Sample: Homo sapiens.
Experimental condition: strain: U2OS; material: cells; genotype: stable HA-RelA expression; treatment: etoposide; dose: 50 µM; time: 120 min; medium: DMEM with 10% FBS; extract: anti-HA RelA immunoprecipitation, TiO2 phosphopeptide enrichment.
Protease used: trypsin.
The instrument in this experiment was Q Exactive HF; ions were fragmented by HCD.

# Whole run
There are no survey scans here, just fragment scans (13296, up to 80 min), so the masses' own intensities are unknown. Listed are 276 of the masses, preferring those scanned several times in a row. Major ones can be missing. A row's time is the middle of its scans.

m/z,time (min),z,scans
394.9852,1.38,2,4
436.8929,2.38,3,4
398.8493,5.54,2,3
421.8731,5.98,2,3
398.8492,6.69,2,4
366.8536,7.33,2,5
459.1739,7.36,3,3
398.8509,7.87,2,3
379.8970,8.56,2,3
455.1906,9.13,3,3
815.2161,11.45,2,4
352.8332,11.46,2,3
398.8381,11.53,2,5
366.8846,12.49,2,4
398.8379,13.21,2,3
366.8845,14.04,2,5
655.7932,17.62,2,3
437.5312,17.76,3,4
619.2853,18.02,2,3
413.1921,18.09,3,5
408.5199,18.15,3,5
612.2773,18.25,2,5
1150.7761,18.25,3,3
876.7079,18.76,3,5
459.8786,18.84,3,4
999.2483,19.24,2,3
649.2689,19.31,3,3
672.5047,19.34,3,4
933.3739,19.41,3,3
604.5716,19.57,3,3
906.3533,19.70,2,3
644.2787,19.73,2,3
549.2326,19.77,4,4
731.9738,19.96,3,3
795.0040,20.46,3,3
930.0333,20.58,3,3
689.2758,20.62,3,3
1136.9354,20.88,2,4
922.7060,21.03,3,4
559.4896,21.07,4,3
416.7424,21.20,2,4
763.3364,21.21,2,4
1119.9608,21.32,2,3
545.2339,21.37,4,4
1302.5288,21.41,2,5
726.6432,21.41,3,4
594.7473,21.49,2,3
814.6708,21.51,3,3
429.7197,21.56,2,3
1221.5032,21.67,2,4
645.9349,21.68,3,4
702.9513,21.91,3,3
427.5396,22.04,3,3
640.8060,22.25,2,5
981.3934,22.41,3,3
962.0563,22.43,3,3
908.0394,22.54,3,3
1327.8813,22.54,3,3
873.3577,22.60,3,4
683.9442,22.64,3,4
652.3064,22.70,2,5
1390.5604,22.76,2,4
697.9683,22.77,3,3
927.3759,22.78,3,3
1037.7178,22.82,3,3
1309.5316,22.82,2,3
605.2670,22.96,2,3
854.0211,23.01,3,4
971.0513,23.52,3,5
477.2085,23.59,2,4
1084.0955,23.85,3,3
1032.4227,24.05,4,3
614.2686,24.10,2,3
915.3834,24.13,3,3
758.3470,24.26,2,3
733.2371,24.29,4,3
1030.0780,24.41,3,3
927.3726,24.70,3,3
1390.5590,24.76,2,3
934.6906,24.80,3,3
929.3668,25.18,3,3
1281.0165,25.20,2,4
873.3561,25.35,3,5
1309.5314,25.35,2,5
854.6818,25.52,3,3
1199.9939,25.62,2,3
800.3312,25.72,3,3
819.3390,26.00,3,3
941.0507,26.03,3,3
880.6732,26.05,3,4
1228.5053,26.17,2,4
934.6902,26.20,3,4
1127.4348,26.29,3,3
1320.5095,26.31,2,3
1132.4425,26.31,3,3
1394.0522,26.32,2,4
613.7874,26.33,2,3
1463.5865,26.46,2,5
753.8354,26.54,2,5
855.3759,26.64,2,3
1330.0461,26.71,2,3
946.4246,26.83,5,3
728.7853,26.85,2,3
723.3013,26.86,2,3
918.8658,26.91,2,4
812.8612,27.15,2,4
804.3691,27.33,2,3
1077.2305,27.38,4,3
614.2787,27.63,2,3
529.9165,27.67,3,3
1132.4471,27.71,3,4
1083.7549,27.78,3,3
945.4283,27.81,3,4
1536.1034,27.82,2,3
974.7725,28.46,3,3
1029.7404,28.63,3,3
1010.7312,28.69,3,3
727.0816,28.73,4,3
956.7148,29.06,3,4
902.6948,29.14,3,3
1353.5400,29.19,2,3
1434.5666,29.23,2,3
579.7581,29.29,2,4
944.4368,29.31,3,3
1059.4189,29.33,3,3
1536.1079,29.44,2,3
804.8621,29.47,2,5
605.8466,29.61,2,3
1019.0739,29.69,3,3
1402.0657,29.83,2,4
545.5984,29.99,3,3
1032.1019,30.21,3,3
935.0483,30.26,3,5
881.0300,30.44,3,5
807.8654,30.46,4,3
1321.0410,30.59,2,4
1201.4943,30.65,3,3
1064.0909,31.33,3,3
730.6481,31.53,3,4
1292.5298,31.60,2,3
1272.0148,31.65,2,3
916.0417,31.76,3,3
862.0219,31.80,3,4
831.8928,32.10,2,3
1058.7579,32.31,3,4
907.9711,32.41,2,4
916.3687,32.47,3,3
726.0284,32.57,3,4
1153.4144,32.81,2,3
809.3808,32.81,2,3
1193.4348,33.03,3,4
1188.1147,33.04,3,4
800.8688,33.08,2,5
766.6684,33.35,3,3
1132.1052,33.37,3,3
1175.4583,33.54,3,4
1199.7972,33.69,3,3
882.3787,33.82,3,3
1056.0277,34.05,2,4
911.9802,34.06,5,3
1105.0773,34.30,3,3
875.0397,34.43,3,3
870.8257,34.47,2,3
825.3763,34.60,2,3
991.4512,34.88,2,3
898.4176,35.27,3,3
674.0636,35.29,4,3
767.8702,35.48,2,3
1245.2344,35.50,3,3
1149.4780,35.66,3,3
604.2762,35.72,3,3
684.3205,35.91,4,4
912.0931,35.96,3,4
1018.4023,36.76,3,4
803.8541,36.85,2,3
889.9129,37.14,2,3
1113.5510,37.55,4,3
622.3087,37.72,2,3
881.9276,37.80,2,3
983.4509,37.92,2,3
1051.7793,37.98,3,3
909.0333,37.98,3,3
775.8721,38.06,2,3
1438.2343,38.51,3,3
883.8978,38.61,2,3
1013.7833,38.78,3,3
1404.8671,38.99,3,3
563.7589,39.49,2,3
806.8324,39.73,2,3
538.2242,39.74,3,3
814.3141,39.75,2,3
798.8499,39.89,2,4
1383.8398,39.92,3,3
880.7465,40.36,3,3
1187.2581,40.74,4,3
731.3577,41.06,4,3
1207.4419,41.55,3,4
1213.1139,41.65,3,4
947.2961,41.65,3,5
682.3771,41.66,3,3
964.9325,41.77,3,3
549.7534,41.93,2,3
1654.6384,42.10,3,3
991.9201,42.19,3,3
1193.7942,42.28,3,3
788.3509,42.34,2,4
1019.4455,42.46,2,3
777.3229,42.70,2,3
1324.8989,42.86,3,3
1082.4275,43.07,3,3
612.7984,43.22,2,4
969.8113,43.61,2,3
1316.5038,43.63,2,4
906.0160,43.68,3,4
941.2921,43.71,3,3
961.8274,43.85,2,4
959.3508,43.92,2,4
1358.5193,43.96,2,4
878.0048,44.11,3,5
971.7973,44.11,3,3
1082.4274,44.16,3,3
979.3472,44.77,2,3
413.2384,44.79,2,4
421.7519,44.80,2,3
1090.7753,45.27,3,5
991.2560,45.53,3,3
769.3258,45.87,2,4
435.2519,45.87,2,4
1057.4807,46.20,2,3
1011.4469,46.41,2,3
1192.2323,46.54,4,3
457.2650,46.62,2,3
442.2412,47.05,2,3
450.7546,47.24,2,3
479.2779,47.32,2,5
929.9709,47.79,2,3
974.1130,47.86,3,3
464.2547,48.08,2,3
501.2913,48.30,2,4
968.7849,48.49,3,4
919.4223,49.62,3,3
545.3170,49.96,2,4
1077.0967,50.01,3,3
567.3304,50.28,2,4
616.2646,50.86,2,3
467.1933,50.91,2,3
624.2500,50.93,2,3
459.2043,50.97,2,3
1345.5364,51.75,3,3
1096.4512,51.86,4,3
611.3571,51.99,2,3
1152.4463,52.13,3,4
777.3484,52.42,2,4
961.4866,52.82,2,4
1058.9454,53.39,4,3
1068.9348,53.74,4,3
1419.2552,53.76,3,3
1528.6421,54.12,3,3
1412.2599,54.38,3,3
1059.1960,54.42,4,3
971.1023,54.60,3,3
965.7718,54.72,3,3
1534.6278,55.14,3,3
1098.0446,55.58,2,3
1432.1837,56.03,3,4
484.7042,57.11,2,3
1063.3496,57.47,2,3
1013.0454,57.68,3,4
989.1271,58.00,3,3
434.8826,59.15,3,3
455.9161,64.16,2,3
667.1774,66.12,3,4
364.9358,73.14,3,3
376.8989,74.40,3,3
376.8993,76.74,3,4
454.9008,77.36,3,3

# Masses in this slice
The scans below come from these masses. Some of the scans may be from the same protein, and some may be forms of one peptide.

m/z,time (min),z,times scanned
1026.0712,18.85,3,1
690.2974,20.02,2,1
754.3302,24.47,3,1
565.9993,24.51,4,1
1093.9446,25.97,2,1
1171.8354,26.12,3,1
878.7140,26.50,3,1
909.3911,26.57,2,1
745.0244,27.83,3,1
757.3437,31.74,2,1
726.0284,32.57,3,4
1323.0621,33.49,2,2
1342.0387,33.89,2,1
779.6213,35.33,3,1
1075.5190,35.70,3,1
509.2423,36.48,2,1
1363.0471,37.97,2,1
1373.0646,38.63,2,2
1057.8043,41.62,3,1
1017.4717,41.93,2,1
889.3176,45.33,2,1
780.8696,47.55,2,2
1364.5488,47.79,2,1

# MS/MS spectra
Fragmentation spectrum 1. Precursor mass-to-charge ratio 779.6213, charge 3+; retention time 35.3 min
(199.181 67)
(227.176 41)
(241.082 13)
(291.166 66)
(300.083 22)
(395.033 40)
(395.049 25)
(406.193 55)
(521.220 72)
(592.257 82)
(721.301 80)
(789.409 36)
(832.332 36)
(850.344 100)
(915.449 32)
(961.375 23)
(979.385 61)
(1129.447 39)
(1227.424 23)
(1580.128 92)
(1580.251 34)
What it could be: {"ILEGDNGMDS(+79.97)DMEEEADDGSK": "highly likely, 90%"}
Source protein: Caspase activity and apoptosis inhibitor 1 (CAAP1, Q9H8G2)
Fragment ions:
199.181 a2
227.176 b2
291.166 y3
406.193 y4
521.220 y5
592.257 y6
721.301 y7
832.332 y8-H2O
850.344 y8
961.375 y9-H2O
979.385 y9
1129.447 b11-H3PO4
1227.424 b11

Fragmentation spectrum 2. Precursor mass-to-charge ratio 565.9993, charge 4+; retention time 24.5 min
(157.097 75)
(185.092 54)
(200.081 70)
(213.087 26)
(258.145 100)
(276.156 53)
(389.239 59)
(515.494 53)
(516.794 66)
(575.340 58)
What it could be: {"SPDQSEHTDGHTS(+79.97)VQSVIEK": "less likely, 35%", "SPDQS(+79.97)EHTDGHTSVQSVIEK": "less likely, 10%", "SPDQSEHTDGHT(+79.97)SVQSVIEK": "less likely, 10%"}
The site of the modification is ambiguous.
Source protein: TNFAIP3-interacting protein 2 (TNIP2, Q8NFZ5), if the peptide is right
Fragment ions under the best match:
157.097 a2
185.092 b2
213.087 int PD
258.145 y2-H2O
276.156 y2
389.239 y3
575.340 y5

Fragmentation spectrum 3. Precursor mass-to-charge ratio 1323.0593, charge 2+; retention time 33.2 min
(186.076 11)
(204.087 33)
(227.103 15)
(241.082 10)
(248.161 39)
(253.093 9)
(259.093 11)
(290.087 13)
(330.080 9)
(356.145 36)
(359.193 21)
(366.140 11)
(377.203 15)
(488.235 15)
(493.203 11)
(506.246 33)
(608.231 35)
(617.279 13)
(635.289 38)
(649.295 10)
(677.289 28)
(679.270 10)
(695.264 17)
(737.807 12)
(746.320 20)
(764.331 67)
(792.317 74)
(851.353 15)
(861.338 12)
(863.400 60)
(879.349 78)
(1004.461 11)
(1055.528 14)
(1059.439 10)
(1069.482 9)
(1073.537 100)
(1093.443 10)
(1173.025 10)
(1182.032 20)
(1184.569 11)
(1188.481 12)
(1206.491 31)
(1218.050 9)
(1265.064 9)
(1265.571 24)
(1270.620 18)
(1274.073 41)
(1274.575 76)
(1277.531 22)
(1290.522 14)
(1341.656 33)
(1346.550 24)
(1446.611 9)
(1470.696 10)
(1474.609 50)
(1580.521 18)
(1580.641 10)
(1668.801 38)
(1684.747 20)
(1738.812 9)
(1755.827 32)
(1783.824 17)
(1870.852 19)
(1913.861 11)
What it could be: {"(+42.01)-AAPEEHDSPTEAS(+79.97)QPIVEEEETK": "almost certain, 99%"}
Source protein: Probable ATP-dependent RNA helicase DDX47 (DDX47, Q9H0S4)
Fragment ions:
227.103 int PE
241.082 int EE-H2O
248.161 y2
253.093 int HD
259.093 int EE
356.145 int PEE
359.193 y3-H2O
377.203 y3
488.235 y4-H2O
493.203 int PEEH
506.246 y4
608.231 int PEEHD
617.279 y5-H2O
635.289 y5
649.295 a6
677.289 b6
695.264 int PEEHDS
737.807 b14-H3PO4++
746.320 y6-H2O
764.331 y6
792.317 b7
851.353 a8
861.338 b8-H2O
863.400 y7
879.349 b8
1004.461 y18-H3PO4++
1055.528 y9-H2O
1059.439 b10-H2O
1073.537 y9
1182.032 y21-H3PO4++
1184.569 y10-NH3
1188.481 b11-H2O
1206.491 b11
1270.620 y11-H3PO4
1274.073 precursor-H3PO4++
1274.575 precursor-H3PO4++ iso1
1277.531 b12
1341.656 y12-H3PO4
1346.550 b13-H3PO4
1470.696 y13-H3PO4
1474.609 b14-H3PO4
1668.801 y15-H3PO4
1684.747 b16-H3PO4
1755.827 y16-H3PO4
1783.824 b17-H3PO4
1870.852 y17-H3PO4

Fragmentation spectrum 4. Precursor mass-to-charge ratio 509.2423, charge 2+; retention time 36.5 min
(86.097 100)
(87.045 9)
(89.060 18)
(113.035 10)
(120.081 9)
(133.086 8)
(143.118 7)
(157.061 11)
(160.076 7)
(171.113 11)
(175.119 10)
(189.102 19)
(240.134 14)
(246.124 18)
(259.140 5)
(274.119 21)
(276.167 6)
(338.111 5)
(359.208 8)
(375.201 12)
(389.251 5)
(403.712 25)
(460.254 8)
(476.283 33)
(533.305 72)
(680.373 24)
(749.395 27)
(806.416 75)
What it could be: {"LGS(+79.97)FGSITR": "almost certain, 99%"}
Source protein: Filamin-C (FLNC, Q14315)
Fragment ions:
86.097 immonium L/I
120.081 immonium F
143.118 a2
171.113 b2
175.119 y1
240.134 b3-H3PO4
259.140 y2-NH3
276.167 y2
338.111 b3
375.201 y7-H3PO4++
389.251 y3
403.712 y8-H3PO4++
460.254 precursor-H3PO4++
476.283 y4
533.305 y5
680.373 y6
749.395 y7-H3PO4
806.416 y8-H3PO4

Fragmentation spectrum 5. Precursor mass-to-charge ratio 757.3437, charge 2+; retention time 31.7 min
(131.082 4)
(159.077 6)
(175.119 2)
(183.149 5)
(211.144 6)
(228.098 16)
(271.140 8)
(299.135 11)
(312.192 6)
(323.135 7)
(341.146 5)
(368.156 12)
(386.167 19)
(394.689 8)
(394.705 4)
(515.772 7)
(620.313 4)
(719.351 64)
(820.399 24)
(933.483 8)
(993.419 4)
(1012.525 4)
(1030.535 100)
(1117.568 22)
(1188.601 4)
What it could be: {"SAS(+79.97)ASPLTPC(+57.02)SVTR": "highly likely, 90%", "S(+79.97)ASASPLTPC(+57.02)SVTR": "less likely, 10%"}
The site of the modification is ambiguous.
Source protein: MAP7 domain-containing protein 1 (MAP7D1, Q3KQU3)
Fragment ions under the best match:
131.082 a2
159.077 b2
175.119 y1
183.149 int PL-CO
211.144 int PL
228.098 b3-H3PO4
299.135 b4-H3PO4
312.192 int PLT
386.167 b5-H3PO4
515.772 y9++
719.351 y6
820.399 y7
933.483 y8
1012.525 y9-H2O
1030.535 y9
1117.568 y10
1188.601 y11

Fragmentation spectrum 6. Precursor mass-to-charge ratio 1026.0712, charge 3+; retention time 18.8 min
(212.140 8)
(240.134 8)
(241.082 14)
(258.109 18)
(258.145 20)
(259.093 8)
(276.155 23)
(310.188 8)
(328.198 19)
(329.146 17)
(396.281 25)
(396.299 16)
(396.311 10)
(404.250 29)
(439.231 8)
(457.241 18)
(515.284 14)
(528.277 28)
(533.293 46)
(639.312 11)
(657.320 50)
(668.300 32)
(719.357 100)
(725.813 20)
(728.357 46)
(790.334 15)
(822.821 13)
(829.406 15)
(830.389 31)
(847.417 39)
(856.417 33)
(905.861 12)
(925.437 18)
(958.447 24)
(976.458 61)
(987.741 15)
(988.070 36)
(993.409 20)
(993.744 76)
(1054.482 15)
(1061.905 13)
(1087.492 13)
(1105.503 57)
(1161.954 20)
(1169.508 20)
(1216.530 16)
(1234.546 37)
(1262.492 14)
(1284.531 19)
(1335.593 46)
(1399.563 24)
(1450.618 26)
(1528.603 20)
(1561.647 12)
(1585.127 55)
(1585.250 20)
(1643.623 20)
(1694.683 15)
What it could be: {"KAQEAEAQS(+79.97)EDDDEDTEEEQGEEKEK": "almost certain, 99%"}
Source protein: Nucleolar MIF4G domain-containing protein 1 (NOM1, Q5C9Z4)
Fragment ions:
241.082 int EE-H2O
258.109 int QE
258.145 y2-H2O
259.093 int EE
276.155 y2
310.188 b3-H2O
328.198 b3
329.146 int AQE
404.250 y3
439.231 b4-H2O
457.241 b4
515.284 y4-H2O
528.277 b5
533.293 y4
639.312 b6-H2O
657.320 b6
668.300 y11++
719.357 y6
725.813 y12++
728.357 b7
790.334 y13++
829.406 y7-H2O
830.389 y7-NH3
847.417 y7
856.417 b8
925.437 b9-H3PO4
958.447 y8-H2O
976.458 y8
993.409 precursor-H3PO4+++
1054.482 b10-H3PO4
1061.905 y18-H3PO4++
1087.492 y9-H2O
1105.503 y9
1169.508 b11-H3PO4
1216.530 y10-H2O
1234.546 y10
1284.531 b12-H3PO4
1335.593 y11
1399.563 b13-H3PO4
1450.618 y12
1528.603 b14-H3PO4
1561.647 y13-H2O
1643.623 b15-H3PO4
1694.683 y14

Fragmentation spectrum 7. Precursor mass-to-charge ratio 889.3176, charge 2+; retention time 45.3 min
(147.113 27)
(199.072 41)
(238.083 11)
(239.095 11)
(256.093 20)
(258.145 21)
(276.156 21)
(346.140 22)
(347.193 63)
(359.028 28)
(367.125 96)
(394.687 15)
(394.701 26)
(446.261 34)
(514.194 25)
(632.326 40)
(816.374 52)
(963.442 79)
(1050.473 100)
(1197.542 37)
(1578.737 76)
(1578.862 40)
What it could be: {"EGS(+79.97)EFSFS(+79.97)DGEVAEK": "almost certain, 99%"}
Source protein: Serine/threonine-protein kinase RIO2 (RIOK2, Q9BVS4)
Fragment ions:
147.113 y1
256.093 b3-H3PO4
258.145 y2-H2O
276.156 y2
347.193 y3
446.261 y4
632.326 y6
816.374 y8-H3PO4
963.442 y9-H3PO4
1050.473 y10-H3PO4
1197.542 y11-H3PO4

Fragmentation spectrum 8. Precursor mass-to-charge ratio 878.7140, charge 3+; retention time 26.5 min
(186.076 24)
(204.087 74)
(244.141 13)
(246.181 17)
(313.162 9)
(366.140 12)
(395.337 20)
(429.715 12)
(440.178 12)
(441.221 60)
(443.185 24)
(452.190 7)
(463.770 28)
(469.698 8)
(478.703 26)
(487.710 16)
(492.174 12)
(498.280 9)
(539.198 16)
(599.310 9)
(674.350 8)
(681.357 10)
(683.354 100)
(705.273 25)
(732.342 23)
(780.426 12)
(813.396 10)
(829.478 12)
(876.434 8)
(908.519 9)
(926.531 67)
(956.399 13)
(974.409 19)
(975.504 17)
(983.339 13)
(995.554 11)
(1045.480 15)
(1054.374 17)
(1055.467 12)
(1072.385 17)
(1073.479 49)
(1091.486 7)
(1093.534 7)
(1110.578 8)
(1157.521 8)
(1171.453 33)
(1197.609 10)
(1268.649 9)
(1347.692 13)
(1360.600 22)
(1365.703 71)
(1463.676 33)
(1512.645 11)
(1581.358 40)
What it could be: {"RSS(+79.97)QPS(+79.97)PTAVPASDS(+79.97)PPTKQEVK": "more likely than not, 75%", "RS(+79.97)SQPS(+79.97)PTAVPASDS(+79.97)PPTKQEVK": "less likely, 20%"}
The site of the modification is ambiguous.
Source protein: MAP7 domain-containing protein 1 (MAP7D1, Q3KQU3)
Fragment ions under the best match:
244.141 b2
246.181 y2
313.162 b3-H3PO4
441.221 b4-H3PO4
452.190 b8-H3PO4++
463.770 y8++
487.710 b9-H3PO4++
492.174 b8-H2O++
498.280 y9-H3PO4++
539.198 b4
599.310 y11-H3PO4++
681.357 int PPTKQE
683.354 y13-H3PO4++
705.273 b6-H3PO4
732.342 y13++
829.478 y7
908.519 y8-H2O
926.531 y8
974.409 b9-H3PO4
983.339 b8-H2O
995.554 y9-H3PO4
1054.374 b9-H2O
1072.385 b9
1073.479 b10-H3PO4
1093.534 y9
1110.578 y10-H3PO4
1171.453 b10
1197.609 y11-H3PO4
1268.649 y12-H3PO4
1365.703 y13-H3PO4
1463.676 y13

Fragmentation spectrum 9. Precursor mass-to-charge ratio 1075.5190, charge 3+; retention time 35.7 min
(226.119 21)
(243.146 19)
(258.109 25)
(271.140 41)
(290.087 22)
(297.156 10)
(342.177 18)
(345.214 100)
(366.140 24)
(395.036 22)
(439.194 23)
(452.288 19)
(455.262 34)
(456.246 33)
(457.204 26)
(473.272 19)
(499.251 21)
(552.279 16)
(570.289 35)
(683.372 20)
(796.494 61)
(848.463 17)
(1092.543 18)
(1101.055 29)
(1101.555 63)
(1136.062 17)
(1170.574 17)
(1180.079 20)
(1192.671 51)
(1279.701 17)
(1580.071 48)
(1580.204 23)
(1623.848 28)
What it could be: {"GAAAADLLSSS(+79.97)PESQHGGTQSPGGGQPLLQPTK": "about even, 60%", "GAAAADLLSS(+79.97)SPESQHGGTQSPGGGQPLLQPTK": "less likely, 15%", "GAAAADLLS(+79.97)SSPESQHGGTQSPGGGQPLLQPTK": "less likely, 5%"}
The site of the modification is ambiguous.
Source protein: Tyrosine-protein phosphatase non-receptor type 23 (PTPN23, Q9H3S7)
Fragment ions under the best match:
226.119 int QP
243.146 a4
258.109 int AAD
271.140 b4
342.177 b5
345.214 y3
439.194 b6-H2O
452.288 int QPLL
455.262 y4-H2O
456.246 y4-NH3
457.204 b6
473.272 y4
552.279 b7-H2O
570.289 b7
683.372 b8
796.494 y7
1092.543 y22-NH3++
1101.055 y22++
1101.555 y22++ iso1
1192.671 y12
1279.701 y13

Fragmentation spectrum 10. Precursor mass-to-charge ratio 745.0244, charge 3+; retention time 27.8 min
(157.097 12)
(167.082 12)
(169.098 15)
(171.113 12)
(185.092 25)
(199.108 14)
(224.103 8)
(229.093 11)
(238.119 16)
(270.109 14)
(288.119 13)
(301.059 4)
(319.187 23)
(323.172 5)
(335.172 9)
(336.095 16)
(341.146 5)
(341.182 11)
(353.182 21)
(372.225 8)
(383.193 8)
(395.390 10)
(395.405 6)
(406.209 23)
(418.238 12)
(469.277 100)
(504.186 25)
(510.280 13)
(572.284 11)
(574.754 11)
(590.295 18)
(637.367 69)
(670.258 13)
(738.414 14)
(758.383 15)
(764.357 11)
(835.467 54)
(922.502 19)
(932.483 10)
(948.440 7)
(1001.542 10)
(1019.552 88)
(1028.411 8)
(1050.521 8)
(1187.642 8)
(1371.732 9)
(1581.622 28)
What it could be: {"ESAAPAS(+79.97)PAPSPAPSPTPAPPQK": "highly likely, 85%"}
Source protein: MAP7 domain-containing protein 1 (MAP7D1, Q3KQU3)
Fragment ions:
157.097 int PS-CO
167.082 int PS-H2O
169.098 int AP
171.113 int PT-CO
185.092 int PS
199.108 int PT
270.109 b3-H2O
288.119 b3
319.187 y6++
323.172 int PPQ
336.095 int PAS(+79.97)
341.146 b4-H2O
353.182 int PAPS
372.225 y3
383.193 int PSPT
418.238 y8++
469.277 y4
504.186 int PAS(+79.97)PA
510.280 y10++
637.367 y6
738.414 y7
764.357 b9-H3PO4
835.467 y8
922.502 y9
948.440 b11-H3PO4
1001.542 y10-H2O
1019.552 y10
1028.411 b11-H2O
1187.642 y12
1371.732 y14

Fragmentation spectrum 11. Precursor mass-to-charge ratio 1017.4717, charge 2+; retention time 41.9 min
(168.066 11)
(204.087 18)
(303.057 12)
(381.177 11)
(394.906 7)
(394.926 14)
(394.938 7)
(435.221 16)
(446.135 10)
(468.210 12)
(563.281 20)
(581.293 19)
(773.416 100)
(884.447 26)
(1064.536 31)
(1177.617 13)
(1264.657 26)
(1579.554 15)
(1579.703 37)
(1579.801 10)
What it could be: {"LSC(+57.02)S(+79.97)ELSLYQPLQNSSK": "about even, 50%", "LS(+79.97)C(+57.02)SELSLYQPLQNSSK": "about even, 40%"}
The site of the modification is ambiguous.
Source protein: Tyrosine-protein phosphatase non-receptor type 13 (PTPN13, Q12923)
Fragment ions under the best match:
435.221 y4
563.281 y5
773.416 y7
884.447 y8-NH3
1064.536 y9
1177.617 y10
1264.657 y11

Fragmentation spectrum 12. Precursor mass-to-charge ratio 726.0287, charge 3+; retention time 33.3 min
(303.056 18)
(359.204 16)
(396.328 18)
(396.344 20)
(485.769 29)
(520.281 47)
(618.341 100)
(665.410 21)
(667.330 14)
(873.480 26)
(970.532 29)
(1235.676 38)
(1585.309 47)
What it could be: {"DGLNQTTIPVS(+79.97)PPSTTKPSR": "highly likely, 90%"}
Source protein: La-related protein 4 (LARP4, Q71RC2)
Fragment ions:
359.204 y3
485.769 y9++
520.281 y10-H3PO4++
618.341 y12-H3PO4++
667.330 y12++
873.480 y8
970.532 y9
1235.676 y12-H3PO4

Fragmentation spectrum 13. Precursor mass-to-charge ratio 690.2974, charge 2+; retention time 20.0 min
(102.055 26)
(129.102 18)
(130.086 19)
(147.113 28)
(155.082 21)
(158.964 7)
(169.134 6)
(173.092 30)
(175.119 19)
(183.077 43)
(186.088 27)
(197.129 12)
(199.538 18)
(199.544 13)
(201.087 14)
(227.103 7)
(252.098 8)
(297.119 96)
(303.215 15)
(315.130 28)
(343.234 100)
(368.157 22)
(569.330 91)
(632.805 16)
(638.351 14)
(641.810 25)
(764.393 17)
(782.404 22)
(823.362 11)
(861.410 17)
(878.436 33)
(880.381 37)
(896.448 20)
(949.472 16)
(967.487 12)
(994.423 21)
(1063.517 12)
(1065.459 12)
What it could be: {"EANANGSS(+79.97)PEPVK": "highly likely, 95%"}
Source protein: MAP7 domain-containing protein 1 (MAP7D1, Q3KQU3)
Fragment ions:
102.055 a1
129.102 y1-H2O
130.086 y1-NH3
147.113 y1
169.134 int PV-CO
173.092 a2
183.077 b2-H2O
186.088 int AN
197.129 int PV
201.087 b2
227.103 int PE
297.119 b3-H2O
315.130 b3
343.234 y3
368.157 b4-H2O
569.330 y5
638.351 y6-H3PO4
782.404 y8-H3PO4
823.362 y7
880.381 y8
896.448 y9-H3PO4
967.487 y10-H3PO4
994.423 y9
1065.459 y10

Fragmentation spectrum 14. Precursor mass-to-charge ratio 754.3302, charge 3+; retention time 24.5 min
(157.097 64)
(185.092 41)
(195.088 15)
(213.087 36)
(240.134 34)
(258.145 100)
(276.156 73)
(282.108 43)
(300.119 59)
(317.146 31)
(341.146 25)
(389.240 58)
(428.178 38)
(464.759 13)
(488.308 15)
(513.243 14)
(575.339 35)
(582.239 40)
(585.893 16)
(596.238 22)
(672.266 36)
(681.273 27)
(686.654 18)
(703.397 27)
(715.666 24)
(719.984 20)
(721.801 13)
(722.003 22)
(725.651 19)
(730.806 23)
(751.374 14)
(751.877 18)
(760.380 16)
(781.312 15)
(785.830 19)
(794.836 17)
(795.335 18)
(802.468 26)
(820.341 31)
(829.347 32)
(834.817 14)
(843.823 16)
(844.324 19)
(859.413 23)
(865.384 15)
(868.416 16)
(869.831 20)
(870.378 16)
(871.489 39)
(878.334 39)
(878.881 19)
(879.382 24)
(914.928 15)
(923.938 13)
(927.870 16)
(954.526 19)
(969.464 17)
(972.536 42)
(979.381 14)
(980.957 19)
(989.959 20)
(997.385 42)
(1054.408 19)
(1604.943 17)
What it could be: {"SPDQSEHTDGHTS(+79.97)VQSVIEK": "almost certain, 98%"}
Source protein: TNFAIP3-interacting protein 2 (TNIP2, Q8NFZ5)
Fragment ions:
157.097 a2
185.092 b2
195.088 int GH
213.087 int PD
258.145 y2-H2O
276.156 y2
282.108 b3-H2O
300.119 b3
341.146 int PDQ
389.240 y3
428.178 b4
488.308 y4
575.339 y5
596.238 b11++
681.273 b13-H3PO4++
703.397 y6
730.806 b14-H3PO4++
760.380 y14-H3PO4++
781.312 b7
794.836 b15-H3PO4++
795.335 b15-H3PO4++ iso1
802.468 y7
834.817 b15-H2O++
843.823 b15++
844.324 b15++ iso1
868.416 y16-H3PO4++
871.489 y8-H3PO4
878.334 b16-H2O++
927.870 b17-H2O++
969.464 y8
972.536 y9-H3PO4
979.381 b9-H2O
989.959 y18-H3PO4++
997.385 b9
1054.408 b10

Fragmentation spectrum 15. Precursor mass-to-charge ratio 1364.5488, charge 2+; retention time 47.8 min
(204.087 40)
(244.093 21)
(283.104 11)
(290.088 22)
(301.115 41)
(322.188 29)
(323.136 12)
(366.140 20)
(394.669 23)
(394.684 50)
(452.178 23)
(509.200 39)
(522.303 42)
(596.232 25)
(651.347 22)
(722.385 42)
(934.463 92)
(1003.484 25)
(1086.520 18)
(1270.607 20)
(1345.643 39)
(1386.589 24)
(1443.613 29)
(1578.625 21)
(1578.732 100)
What it could be: {"(-17.03)-QPNEGSSSQEEEGPSTS(+79.97)PDAESLFR": "almost certain, 98%"}
Source protein: Melanoma-associated antigen 4 (MAGEA4, P43358)
Fragment ions:
244.093 int NE
283.104 int NEG-H2O
301.115 int NEG
322.188 y2
323.136 b3
452.178 b4
509.200 b5
522.303 y4
596.232 b6
651.347 y5
722.385 y6
934.463 y8
1003.484 y9-H3PO4
1345.643 y13-H3PO4
1386.589 y12
1443.613 y13

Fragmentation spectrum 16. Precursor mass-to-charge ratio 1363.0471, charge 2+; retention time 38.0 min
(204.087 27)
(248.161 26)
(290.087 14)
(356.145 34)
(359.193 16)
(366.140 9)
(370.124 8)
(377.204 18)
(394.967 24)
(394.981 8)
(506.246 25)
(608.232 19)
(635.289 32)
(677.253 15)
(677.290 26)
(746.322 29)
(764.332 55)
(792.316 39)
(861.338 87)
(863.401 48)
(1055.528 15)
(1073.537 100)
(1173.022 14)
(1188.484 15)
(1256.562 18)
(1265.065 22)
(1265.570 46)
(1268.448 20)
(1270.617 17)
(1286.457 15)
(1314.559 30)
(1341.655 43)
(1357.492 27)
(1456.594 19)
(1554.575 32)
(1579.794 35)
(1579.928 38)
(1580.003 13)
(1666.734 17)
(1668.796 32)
Relative to scan 3, this peptide measures about 79.98 Da heavier. The peaks in common include scan 3's b7, y2, y3, y4, y5, y6, y7 and y9. Moved by the same mass: that scan's b11 to 1286.457, b12 to 1357.492.
What it could be: {"(+42.01)-AAPEEHDS(+79.97)PTEAS(+79.97)QPIVEEEETK": "almost certain, 99%"}
Source protein: Probable ATP-dependent RNA helicase DDX47 (DDX47, Q9H0S4)
Fragment ions:
248.161 y2
356.145 int PEE
359.193 y3-H2O
377.204 y3
506.246 y4
608.232 int PEEHD
635.289 y5
677.290 b6
746.322 y6-H2O
764.332 y6
792.316 b7
861.338 b8-H3PO4
863.401 y7
1055.528 y9-H2O
1073.537 y9
1188.484 b11-H3PO4
1268.448 b11-H2O
1270.617 y11-H3PO4
1286.457 b11
1341.655 y12-H3PO4
1357.492 b12
1554.575 b14-H3PO4
1668.796 y15-H3PO4

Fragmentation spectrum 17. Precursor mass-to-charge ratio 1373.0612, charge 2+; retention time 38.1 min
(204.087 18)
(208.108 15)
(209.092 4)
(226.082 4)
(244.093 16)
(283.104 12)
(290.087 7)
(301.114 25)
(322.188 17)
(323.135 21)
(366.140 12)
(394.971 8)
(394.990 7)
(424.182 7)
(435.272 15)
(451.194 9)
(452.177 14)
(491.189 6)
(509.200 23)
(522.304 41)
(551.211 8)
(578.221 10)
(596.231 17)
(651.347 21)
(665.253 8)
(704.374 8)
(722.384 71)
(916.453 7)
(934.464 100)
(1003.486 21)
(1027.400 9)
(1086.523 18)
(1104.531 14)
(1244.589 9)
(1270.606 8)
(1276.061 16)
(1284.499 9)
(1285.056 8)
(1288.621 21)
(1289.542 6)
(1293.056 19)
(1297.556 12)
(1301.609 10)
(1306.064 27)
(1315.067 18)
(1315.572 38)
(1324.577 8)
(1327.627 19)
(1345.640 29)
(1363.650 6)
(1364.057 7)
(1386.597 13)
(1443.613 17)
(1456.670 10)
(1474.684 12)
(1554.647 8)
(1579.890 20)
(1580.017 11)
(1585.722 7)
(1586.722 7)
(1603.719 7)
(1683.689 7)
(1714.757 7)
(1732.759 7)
Compared with scan 15, this peptide measures about 17.02 Da heavier. The peaks in common include scan 15's y2, y4, y5, y6, y8, y12 and y13.
What it could be: {"QPNEGSSSQEEEGPSTS(+79.97)PDAESLFR": "almost certain, 98%"}
Source protein: Melanoma-associated antigen 4 (MAGEA4, P43358)
Fragment ions:
208.108 b2-H2O
209.092 b2-NH3
226.082 int NE-H2O
244.093 int NE
283.104 int NEG-H2O
301.114 int NEG
322.188 y2
323.135 b3-NH3
435.272 y3
451.194 b4-H2O
452.177 b4-NH3
509.200 b5-NH3
522.304 y4
596.231 b6-NH3
651.347 y5
704.374 y6-H2O
722.384 y6
916.453 y8-H2O
934.464 y8
1003.486 y9-H3PO4
1027.400 b10-NH3
1104.531 y10-H3PO4
1284.499 b12-H2O
1288.621 y12-H3PO4
1289.542 y11
1345.640 y13-H3PO4
1364.057 precursor-H2O++
1386.597 y12
1443.613 y13
1474.684 y14-H3PO4
1554.647 y14-H2O
1603.719 y15-H3PO4
1683.689 y15-H2O
1732.759 y16-H3PO4

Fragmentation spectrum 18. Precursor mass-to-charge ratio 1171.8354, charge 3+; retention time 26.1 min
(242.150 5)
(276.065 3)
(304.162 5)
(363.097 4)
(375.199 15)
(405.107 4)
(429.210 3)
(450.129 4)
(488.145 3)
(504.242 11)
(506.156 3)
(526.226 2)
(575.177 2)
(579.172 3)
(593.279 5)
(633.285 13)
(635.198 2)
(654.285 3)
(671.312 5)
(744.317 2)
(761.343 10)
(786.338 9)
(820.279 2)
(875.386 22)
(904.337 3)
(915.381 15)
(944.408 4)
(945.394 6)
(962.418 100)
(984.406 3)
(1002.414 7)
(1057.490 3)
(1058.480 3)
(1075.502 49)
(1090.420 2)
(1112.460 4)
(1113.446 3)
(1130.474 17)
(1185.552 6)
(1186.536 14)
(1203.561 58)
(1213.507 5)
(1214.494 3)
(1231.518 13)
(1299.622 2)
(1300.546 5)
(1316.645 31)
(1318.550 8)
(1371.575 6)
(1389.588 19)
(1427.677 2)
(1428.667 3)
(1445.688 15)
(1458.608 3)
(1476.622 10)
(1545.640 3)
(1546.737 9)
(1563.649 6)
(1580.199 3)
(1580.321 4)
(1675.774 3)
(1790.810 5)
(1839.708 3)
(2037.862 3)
What it could be: {"KGNENQDESQTSASSC(+57.02)DETEIQISNQEEAER": "almost certain, 99%"}
Source protein: Nucleolar and spindle-associated protein 1 (NUSAP1, Q9BXS6)
Fragment ions:
242.150 int IQ
276.065 int C(+57.02)D
304.162 y2
363.097 int SC(+57.02)D
375.199 y3
405.107 int C(+57.02)DE
429.210 b4
450.129 int SSC(+57.02)D
504.242 y4
506.156 int C(+57.02)DET
526.226 b5-NH3
593.279 y10-H2O++
633.285 y5
654.285 b6-NH3
671.312 b6
744.317 y6-NH3
761.343 y6
786.338 b7
875.386 y7
915.381 b8
944.408 y8-H2O
945.394 y8-NH3
962.418 y8
984.406 b9-H2O
1002.414 b9
1057.490 y9-H2O
1058.480 y9-NH3
1075.502 y9
1090.420 b20-H2O++
1112.460 b10-H2O
1113.446 b10-NH3
1130.474 b10
1185.552 y10-H2O
1186.536 y10-NH3
1203.561 y10
1213.507 b11-H2O
1214.494 b11-NH3
1231.518 b11
1299.622 y11-NH3
1300.546 b12-H2O
1316.645 y11
1318.550 b12
1371.575 b13-H2O
1389.588 b13
1427.677 y12-H2O
1428.667 y12-NH3
1445.688 y12
1458.608 b14-H2O
1476.622 b14
1545.640 b15-H2O
1546.737 y13
1563.649 b15
1675.774 y14
1790.810 y15
2037.862 y17

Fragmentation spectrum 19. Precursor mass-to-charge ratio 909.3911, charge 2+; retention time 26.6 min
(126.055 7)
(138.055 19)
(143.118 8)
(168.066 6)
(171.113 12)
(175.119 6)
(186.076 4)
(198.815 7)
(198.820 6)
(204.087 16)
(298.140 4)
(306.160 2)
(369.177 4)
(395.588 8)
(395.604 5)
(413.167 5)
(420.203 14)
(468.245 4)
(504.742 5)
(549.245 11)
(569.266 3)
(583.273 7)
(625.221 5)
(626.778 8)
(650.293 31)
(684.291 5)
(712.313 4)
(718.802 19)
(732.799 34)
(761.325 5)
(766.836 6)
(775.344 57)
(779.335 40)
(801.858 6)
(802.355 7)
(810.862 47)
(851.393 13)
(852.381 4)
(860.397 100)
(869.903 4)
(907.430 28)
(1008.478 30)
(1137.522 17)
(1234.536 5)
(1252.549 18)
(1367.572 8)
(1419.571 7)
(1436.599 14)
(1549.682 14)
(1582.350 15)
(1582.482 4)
What it could be: {"VALS(+79.97)DDETKETENMR": "highly likely, 90%"}
Source protein: DNA polymerase delta subunit 3 (POLD3, Q15054)
Fragment ions:
143.118 a2
171.113 b2
175.119 y1
306.160 y2
420.203 y3
468.245 b5-H3PO4
504.742 y8++
549.245 y4
569.266 y9++
583.273 b6-H3PO4
626.778 y10++
650.293 y5
684.291 y11++
712.313 b7-H3PO4
718.802 y12-H3PO4++
761.325 y6-H2O
775.344 y13-H3PO4++
779.335 y6
810.862 y14-H3PO4++
860.397 precursor-H3PO4++
907.430 y7
1008.478 y8
1137.522 y9
1234.536 y10-H2O
1252.549 y10
1367.572 y11
1436.599 y12-H3PO4
1549.682 y13-H3PO4

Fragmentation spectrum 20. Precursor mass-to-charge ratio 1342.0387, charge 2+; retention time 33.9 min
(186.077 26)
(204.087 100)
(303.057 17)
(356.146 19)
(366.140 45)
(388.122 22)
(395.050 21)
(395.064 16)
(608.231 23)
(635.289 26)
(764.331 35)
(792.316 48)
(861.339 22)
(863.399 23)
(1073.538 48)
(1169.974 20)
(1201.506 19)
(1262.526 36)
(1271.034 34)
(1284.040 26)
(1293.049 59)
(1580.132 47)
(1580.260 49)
What it could be: {"AAPEEHDS(+79.97)PTEAS(+79.97)QPIVEEEETK": "about even, 40%", "AAPEEHDS(+79.97)PT(+79.97)EASQPIVEEEETK": "less likely, 10%", "AAPEEHDSPT(+79.97)EAS(+79.97)QPIVEEEETK": "less likely, 10%"}
The site of the modification is ambiguous.
Source protein: Probable ATP-dependent RNA helicase DDX47 (DDX47, Q9H0S4), if the peptide is right
Fragment ions under the best match:
356.146 int PEE
608.231 int PEEHD
635.289 b6
764.331 y6
863.399 y7
1073.538 y9
1293.049 precursor-H3PO4++

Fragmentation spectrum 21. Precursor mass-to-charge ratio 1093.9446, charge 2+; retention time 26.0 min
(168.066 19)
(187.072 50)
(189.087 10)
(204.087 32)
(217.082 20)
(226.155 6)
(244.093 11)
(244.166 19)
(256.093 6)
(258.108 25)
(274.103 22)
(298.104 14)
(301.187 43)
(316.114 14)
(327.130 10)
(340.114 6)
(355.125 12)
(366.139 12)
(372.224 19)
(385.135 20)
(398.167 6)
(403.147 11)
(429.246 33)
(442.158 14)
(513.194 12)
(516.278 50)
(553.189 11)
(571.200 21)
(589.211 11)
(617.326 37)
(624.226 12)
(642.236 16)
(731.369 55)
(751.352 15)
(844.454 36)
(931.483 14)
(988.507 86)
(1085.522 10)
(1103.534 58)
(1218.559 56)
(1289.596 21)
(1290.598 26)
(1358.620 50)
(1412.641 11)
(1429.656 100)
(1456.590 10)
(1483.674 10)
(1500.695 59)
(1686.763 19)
What it could be: {"SEGEGEAAS(+79.97)ADDGSLNTSGAGPK": "almost certain, 99%"}
Source protein: BRISC and BRCA1-A complex member 1 (BABAM1, Q9NWV8)
Fragment ions:
187.072 int EG
189.087 a2
217.082 b2
226.155 y2-H2O
244.093 int GEG
244.166 y2
256.093 b3-H2O
258.108 int GEA
274.103 b3
298.104 int EGE-H2O
301.187 y3
316.114 int EGE
372.224 y4
385.135 b4-H2O
403.147 b4
429.246 y5
442.158 b5-H2O
516.278 y6
571.200 b6-H2O
589.211 b6
617.326 y7
642.236 b7-H2O
731.369 y8
844.454 y9
931.483 y10
988.507 y11
1085.522 y12-H2O
1103.534 y12
1218.559 y13
1289.596 y14
1290.598 y14 iso1
1358.620 y15-H3PO4
1429.656 y16-H3PO4
1456.590 y15
1500.695 y17-H3PO4
1686.763 y19-H3PO4

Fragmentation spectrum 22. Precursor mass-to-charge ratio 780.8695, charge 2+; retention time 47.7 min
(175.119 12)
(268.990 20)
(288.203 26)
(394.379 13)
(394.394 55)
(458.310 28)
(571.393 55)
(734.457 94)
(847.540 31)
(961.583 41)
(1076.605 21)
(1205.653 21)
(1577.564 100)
What it could be: {"TS(+79.97)SEDNLYLAVLR": "about even, 45%", "TSS(+79.97)EDNLYLAVLR": "less likely, 30%", "T(+79.97)SSEDNLYLAVLR": "less likely, 20%"}
The site of the modification is ambiguous.
Source protein: Isoform 4 of Plectin (PLEC, Q15149-4)
Fragment ions under the best match:
175.119 y1
288.203 y2
458.310 y4
571.393 y5
734.457 y6
847.540 y7
961.583 y8
1076.605 y9
1205.653 y10

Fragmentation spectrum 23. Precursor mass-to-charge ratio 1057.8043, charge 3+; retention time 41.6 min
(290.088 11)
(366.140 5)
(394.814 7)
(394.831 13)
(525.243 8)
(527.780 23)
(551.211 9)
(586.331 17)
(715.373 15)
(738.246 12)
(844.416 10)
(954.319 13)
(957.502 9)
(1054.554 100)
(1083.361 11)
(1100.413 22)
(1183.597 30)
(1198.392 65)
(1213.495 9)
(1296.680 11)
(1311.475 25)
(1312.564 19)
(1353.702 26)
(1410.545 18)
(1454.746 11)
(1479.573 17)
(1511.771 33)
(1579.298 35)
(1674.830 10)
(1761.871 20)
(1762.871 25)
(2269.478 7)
What it could be: {"(+42.01)-AARDS(+79.97)DSEEDLVSYGTGLEPLEEGERPK": "highly likely, 95%"}
Source protein: G patch domain-containing protein 1 (GPATCH1, Q9BRR8)
Fragment ions:
525.243 b5-H3PO4
527.780 y9++
586.331 y5
715.373 y6
738.246 b6
844.416 y7
954.319 b8
957.502 y8
1054.554 y9
1083.361 b9
1100.413 b10-H3PO4
1183.597 y10
1198.392 b10
1213.495 b11-H3PO4
1296.680 y11
1311.475 b11
1312.564 b12-H3PO4
1353.702 y12
1410.545 b12
1454.746 y13
1479.573 b13-H2O
1511.771 y14
1674.830 y15
1761.871 y16
1762.871 y16 iso1

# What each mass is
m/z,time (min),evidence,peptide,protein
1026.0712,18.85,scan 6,KAQEAEAQS(+79.97)EDDDEDTEEEQGEEKEK,NOM1
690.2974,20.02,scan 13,EANANGSS(+79.97)PEPVK,MAP7D1
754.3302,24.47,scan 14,SPDQSEHTDGHTS(+79.97)VQSVIEK,TNIP2
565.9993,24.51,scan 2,SPDQSEHTDGHTS(+79.97)VQSVIEK (only a guess),"TNIP2, if the peptide is right"
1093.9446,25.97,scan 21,SEGEGEAAS(+79.97)ADDGSLNTSGAGPK,BABAM1
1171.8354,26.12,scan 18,KGNENQDESQTSASSC(+57.02)DETEIQISNQEEAER,NUSAP1
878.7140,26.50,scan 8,RSS(+79.97)QPS(+79.97)PTAVPASDS(+79.97)PPTKQEVK (site uncertain),MAP7D1
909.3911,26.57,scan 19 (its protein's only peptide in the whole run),VALS(+79.97)DDETKETENMR,POLD3 (rests on one peptide)
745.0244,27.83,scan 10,ESAAPAS(+79.97)PAPSPAPSPTPAPPQK,MAP7D1
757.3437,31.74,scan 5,SAS(+79.97)ASPLTPC(+57.02)SVTR (site uncertain),MAP7D1
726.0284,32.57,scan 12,DGLNQTTIPVS(+79.97)PPSTTKPSR,LARP4
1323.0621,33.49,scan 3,(+42.01)-AAPEEHDSPTEAS(+79.97)QPIVEEEETK,DDX47
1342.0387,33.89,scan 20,AAPEEHDS(+79.97)PTEAS(+79.97)QPIVEEEETK (only a guess),"DDX47, if the peptide is right"
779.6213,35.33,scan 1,ILEGDNGMDS(+79.97)DMEEEADDGSK,CAAP1
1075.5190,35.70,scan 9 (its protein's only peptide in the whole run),GAAAADLLSSS(+79.97)PESQHGGTQSPGGGQPLLQPTK (site uncertain),PTPN23 (rests on one peptide)
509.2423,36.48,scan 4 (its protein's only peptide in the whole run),LGS(+79.97)FGSITR,FLNC (rests on one peptide)
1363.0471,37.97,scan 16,(+42.01)-AAPEEHDS(+79.97)PTEAS(+79.97)QPIVEEEETK,DDX47
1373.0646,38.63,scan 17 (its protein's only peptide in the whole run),QPNEGSSSQEEEGPSTS(+79.97)PDAESLFR,MAGEA4 (rests on one peptide)
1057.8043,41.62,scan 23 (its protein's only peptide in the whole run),(+42.01)-AARDS(+79.97)DSEEDLVSYGTGLEPLEEGERPK,GPATCH1 (rests on one peptide)
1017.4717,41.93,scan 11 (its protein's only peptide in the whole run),LSC(+57.02)S(+79.97)ELSLYQPLQNSSK (site uncertain),PTPN13 (rests on one peptide)
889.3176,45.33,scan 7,EGS(+79.97)EFSFS(+79.97)DGEVAEK,RIOK2
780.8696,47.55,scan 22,TS(+79.97)SEDNLYLAVLR (site uncertain),PLEC
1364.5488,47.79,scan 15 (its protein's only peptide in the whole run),(-17.03)-QPNEGSSSQEEEGPSTS(+79.97)PDAESLFR,MAGEA4 (rests on one peptide)

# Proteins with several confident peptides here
- Scans 5, 8, 10 and 13: 4 peptides of MAP7 domain-containing protein 1 (MAP7D1, Q3KQU3). These scans cover residues 111-133, 364-377, 538-560 and 735-747 of its 841 residues.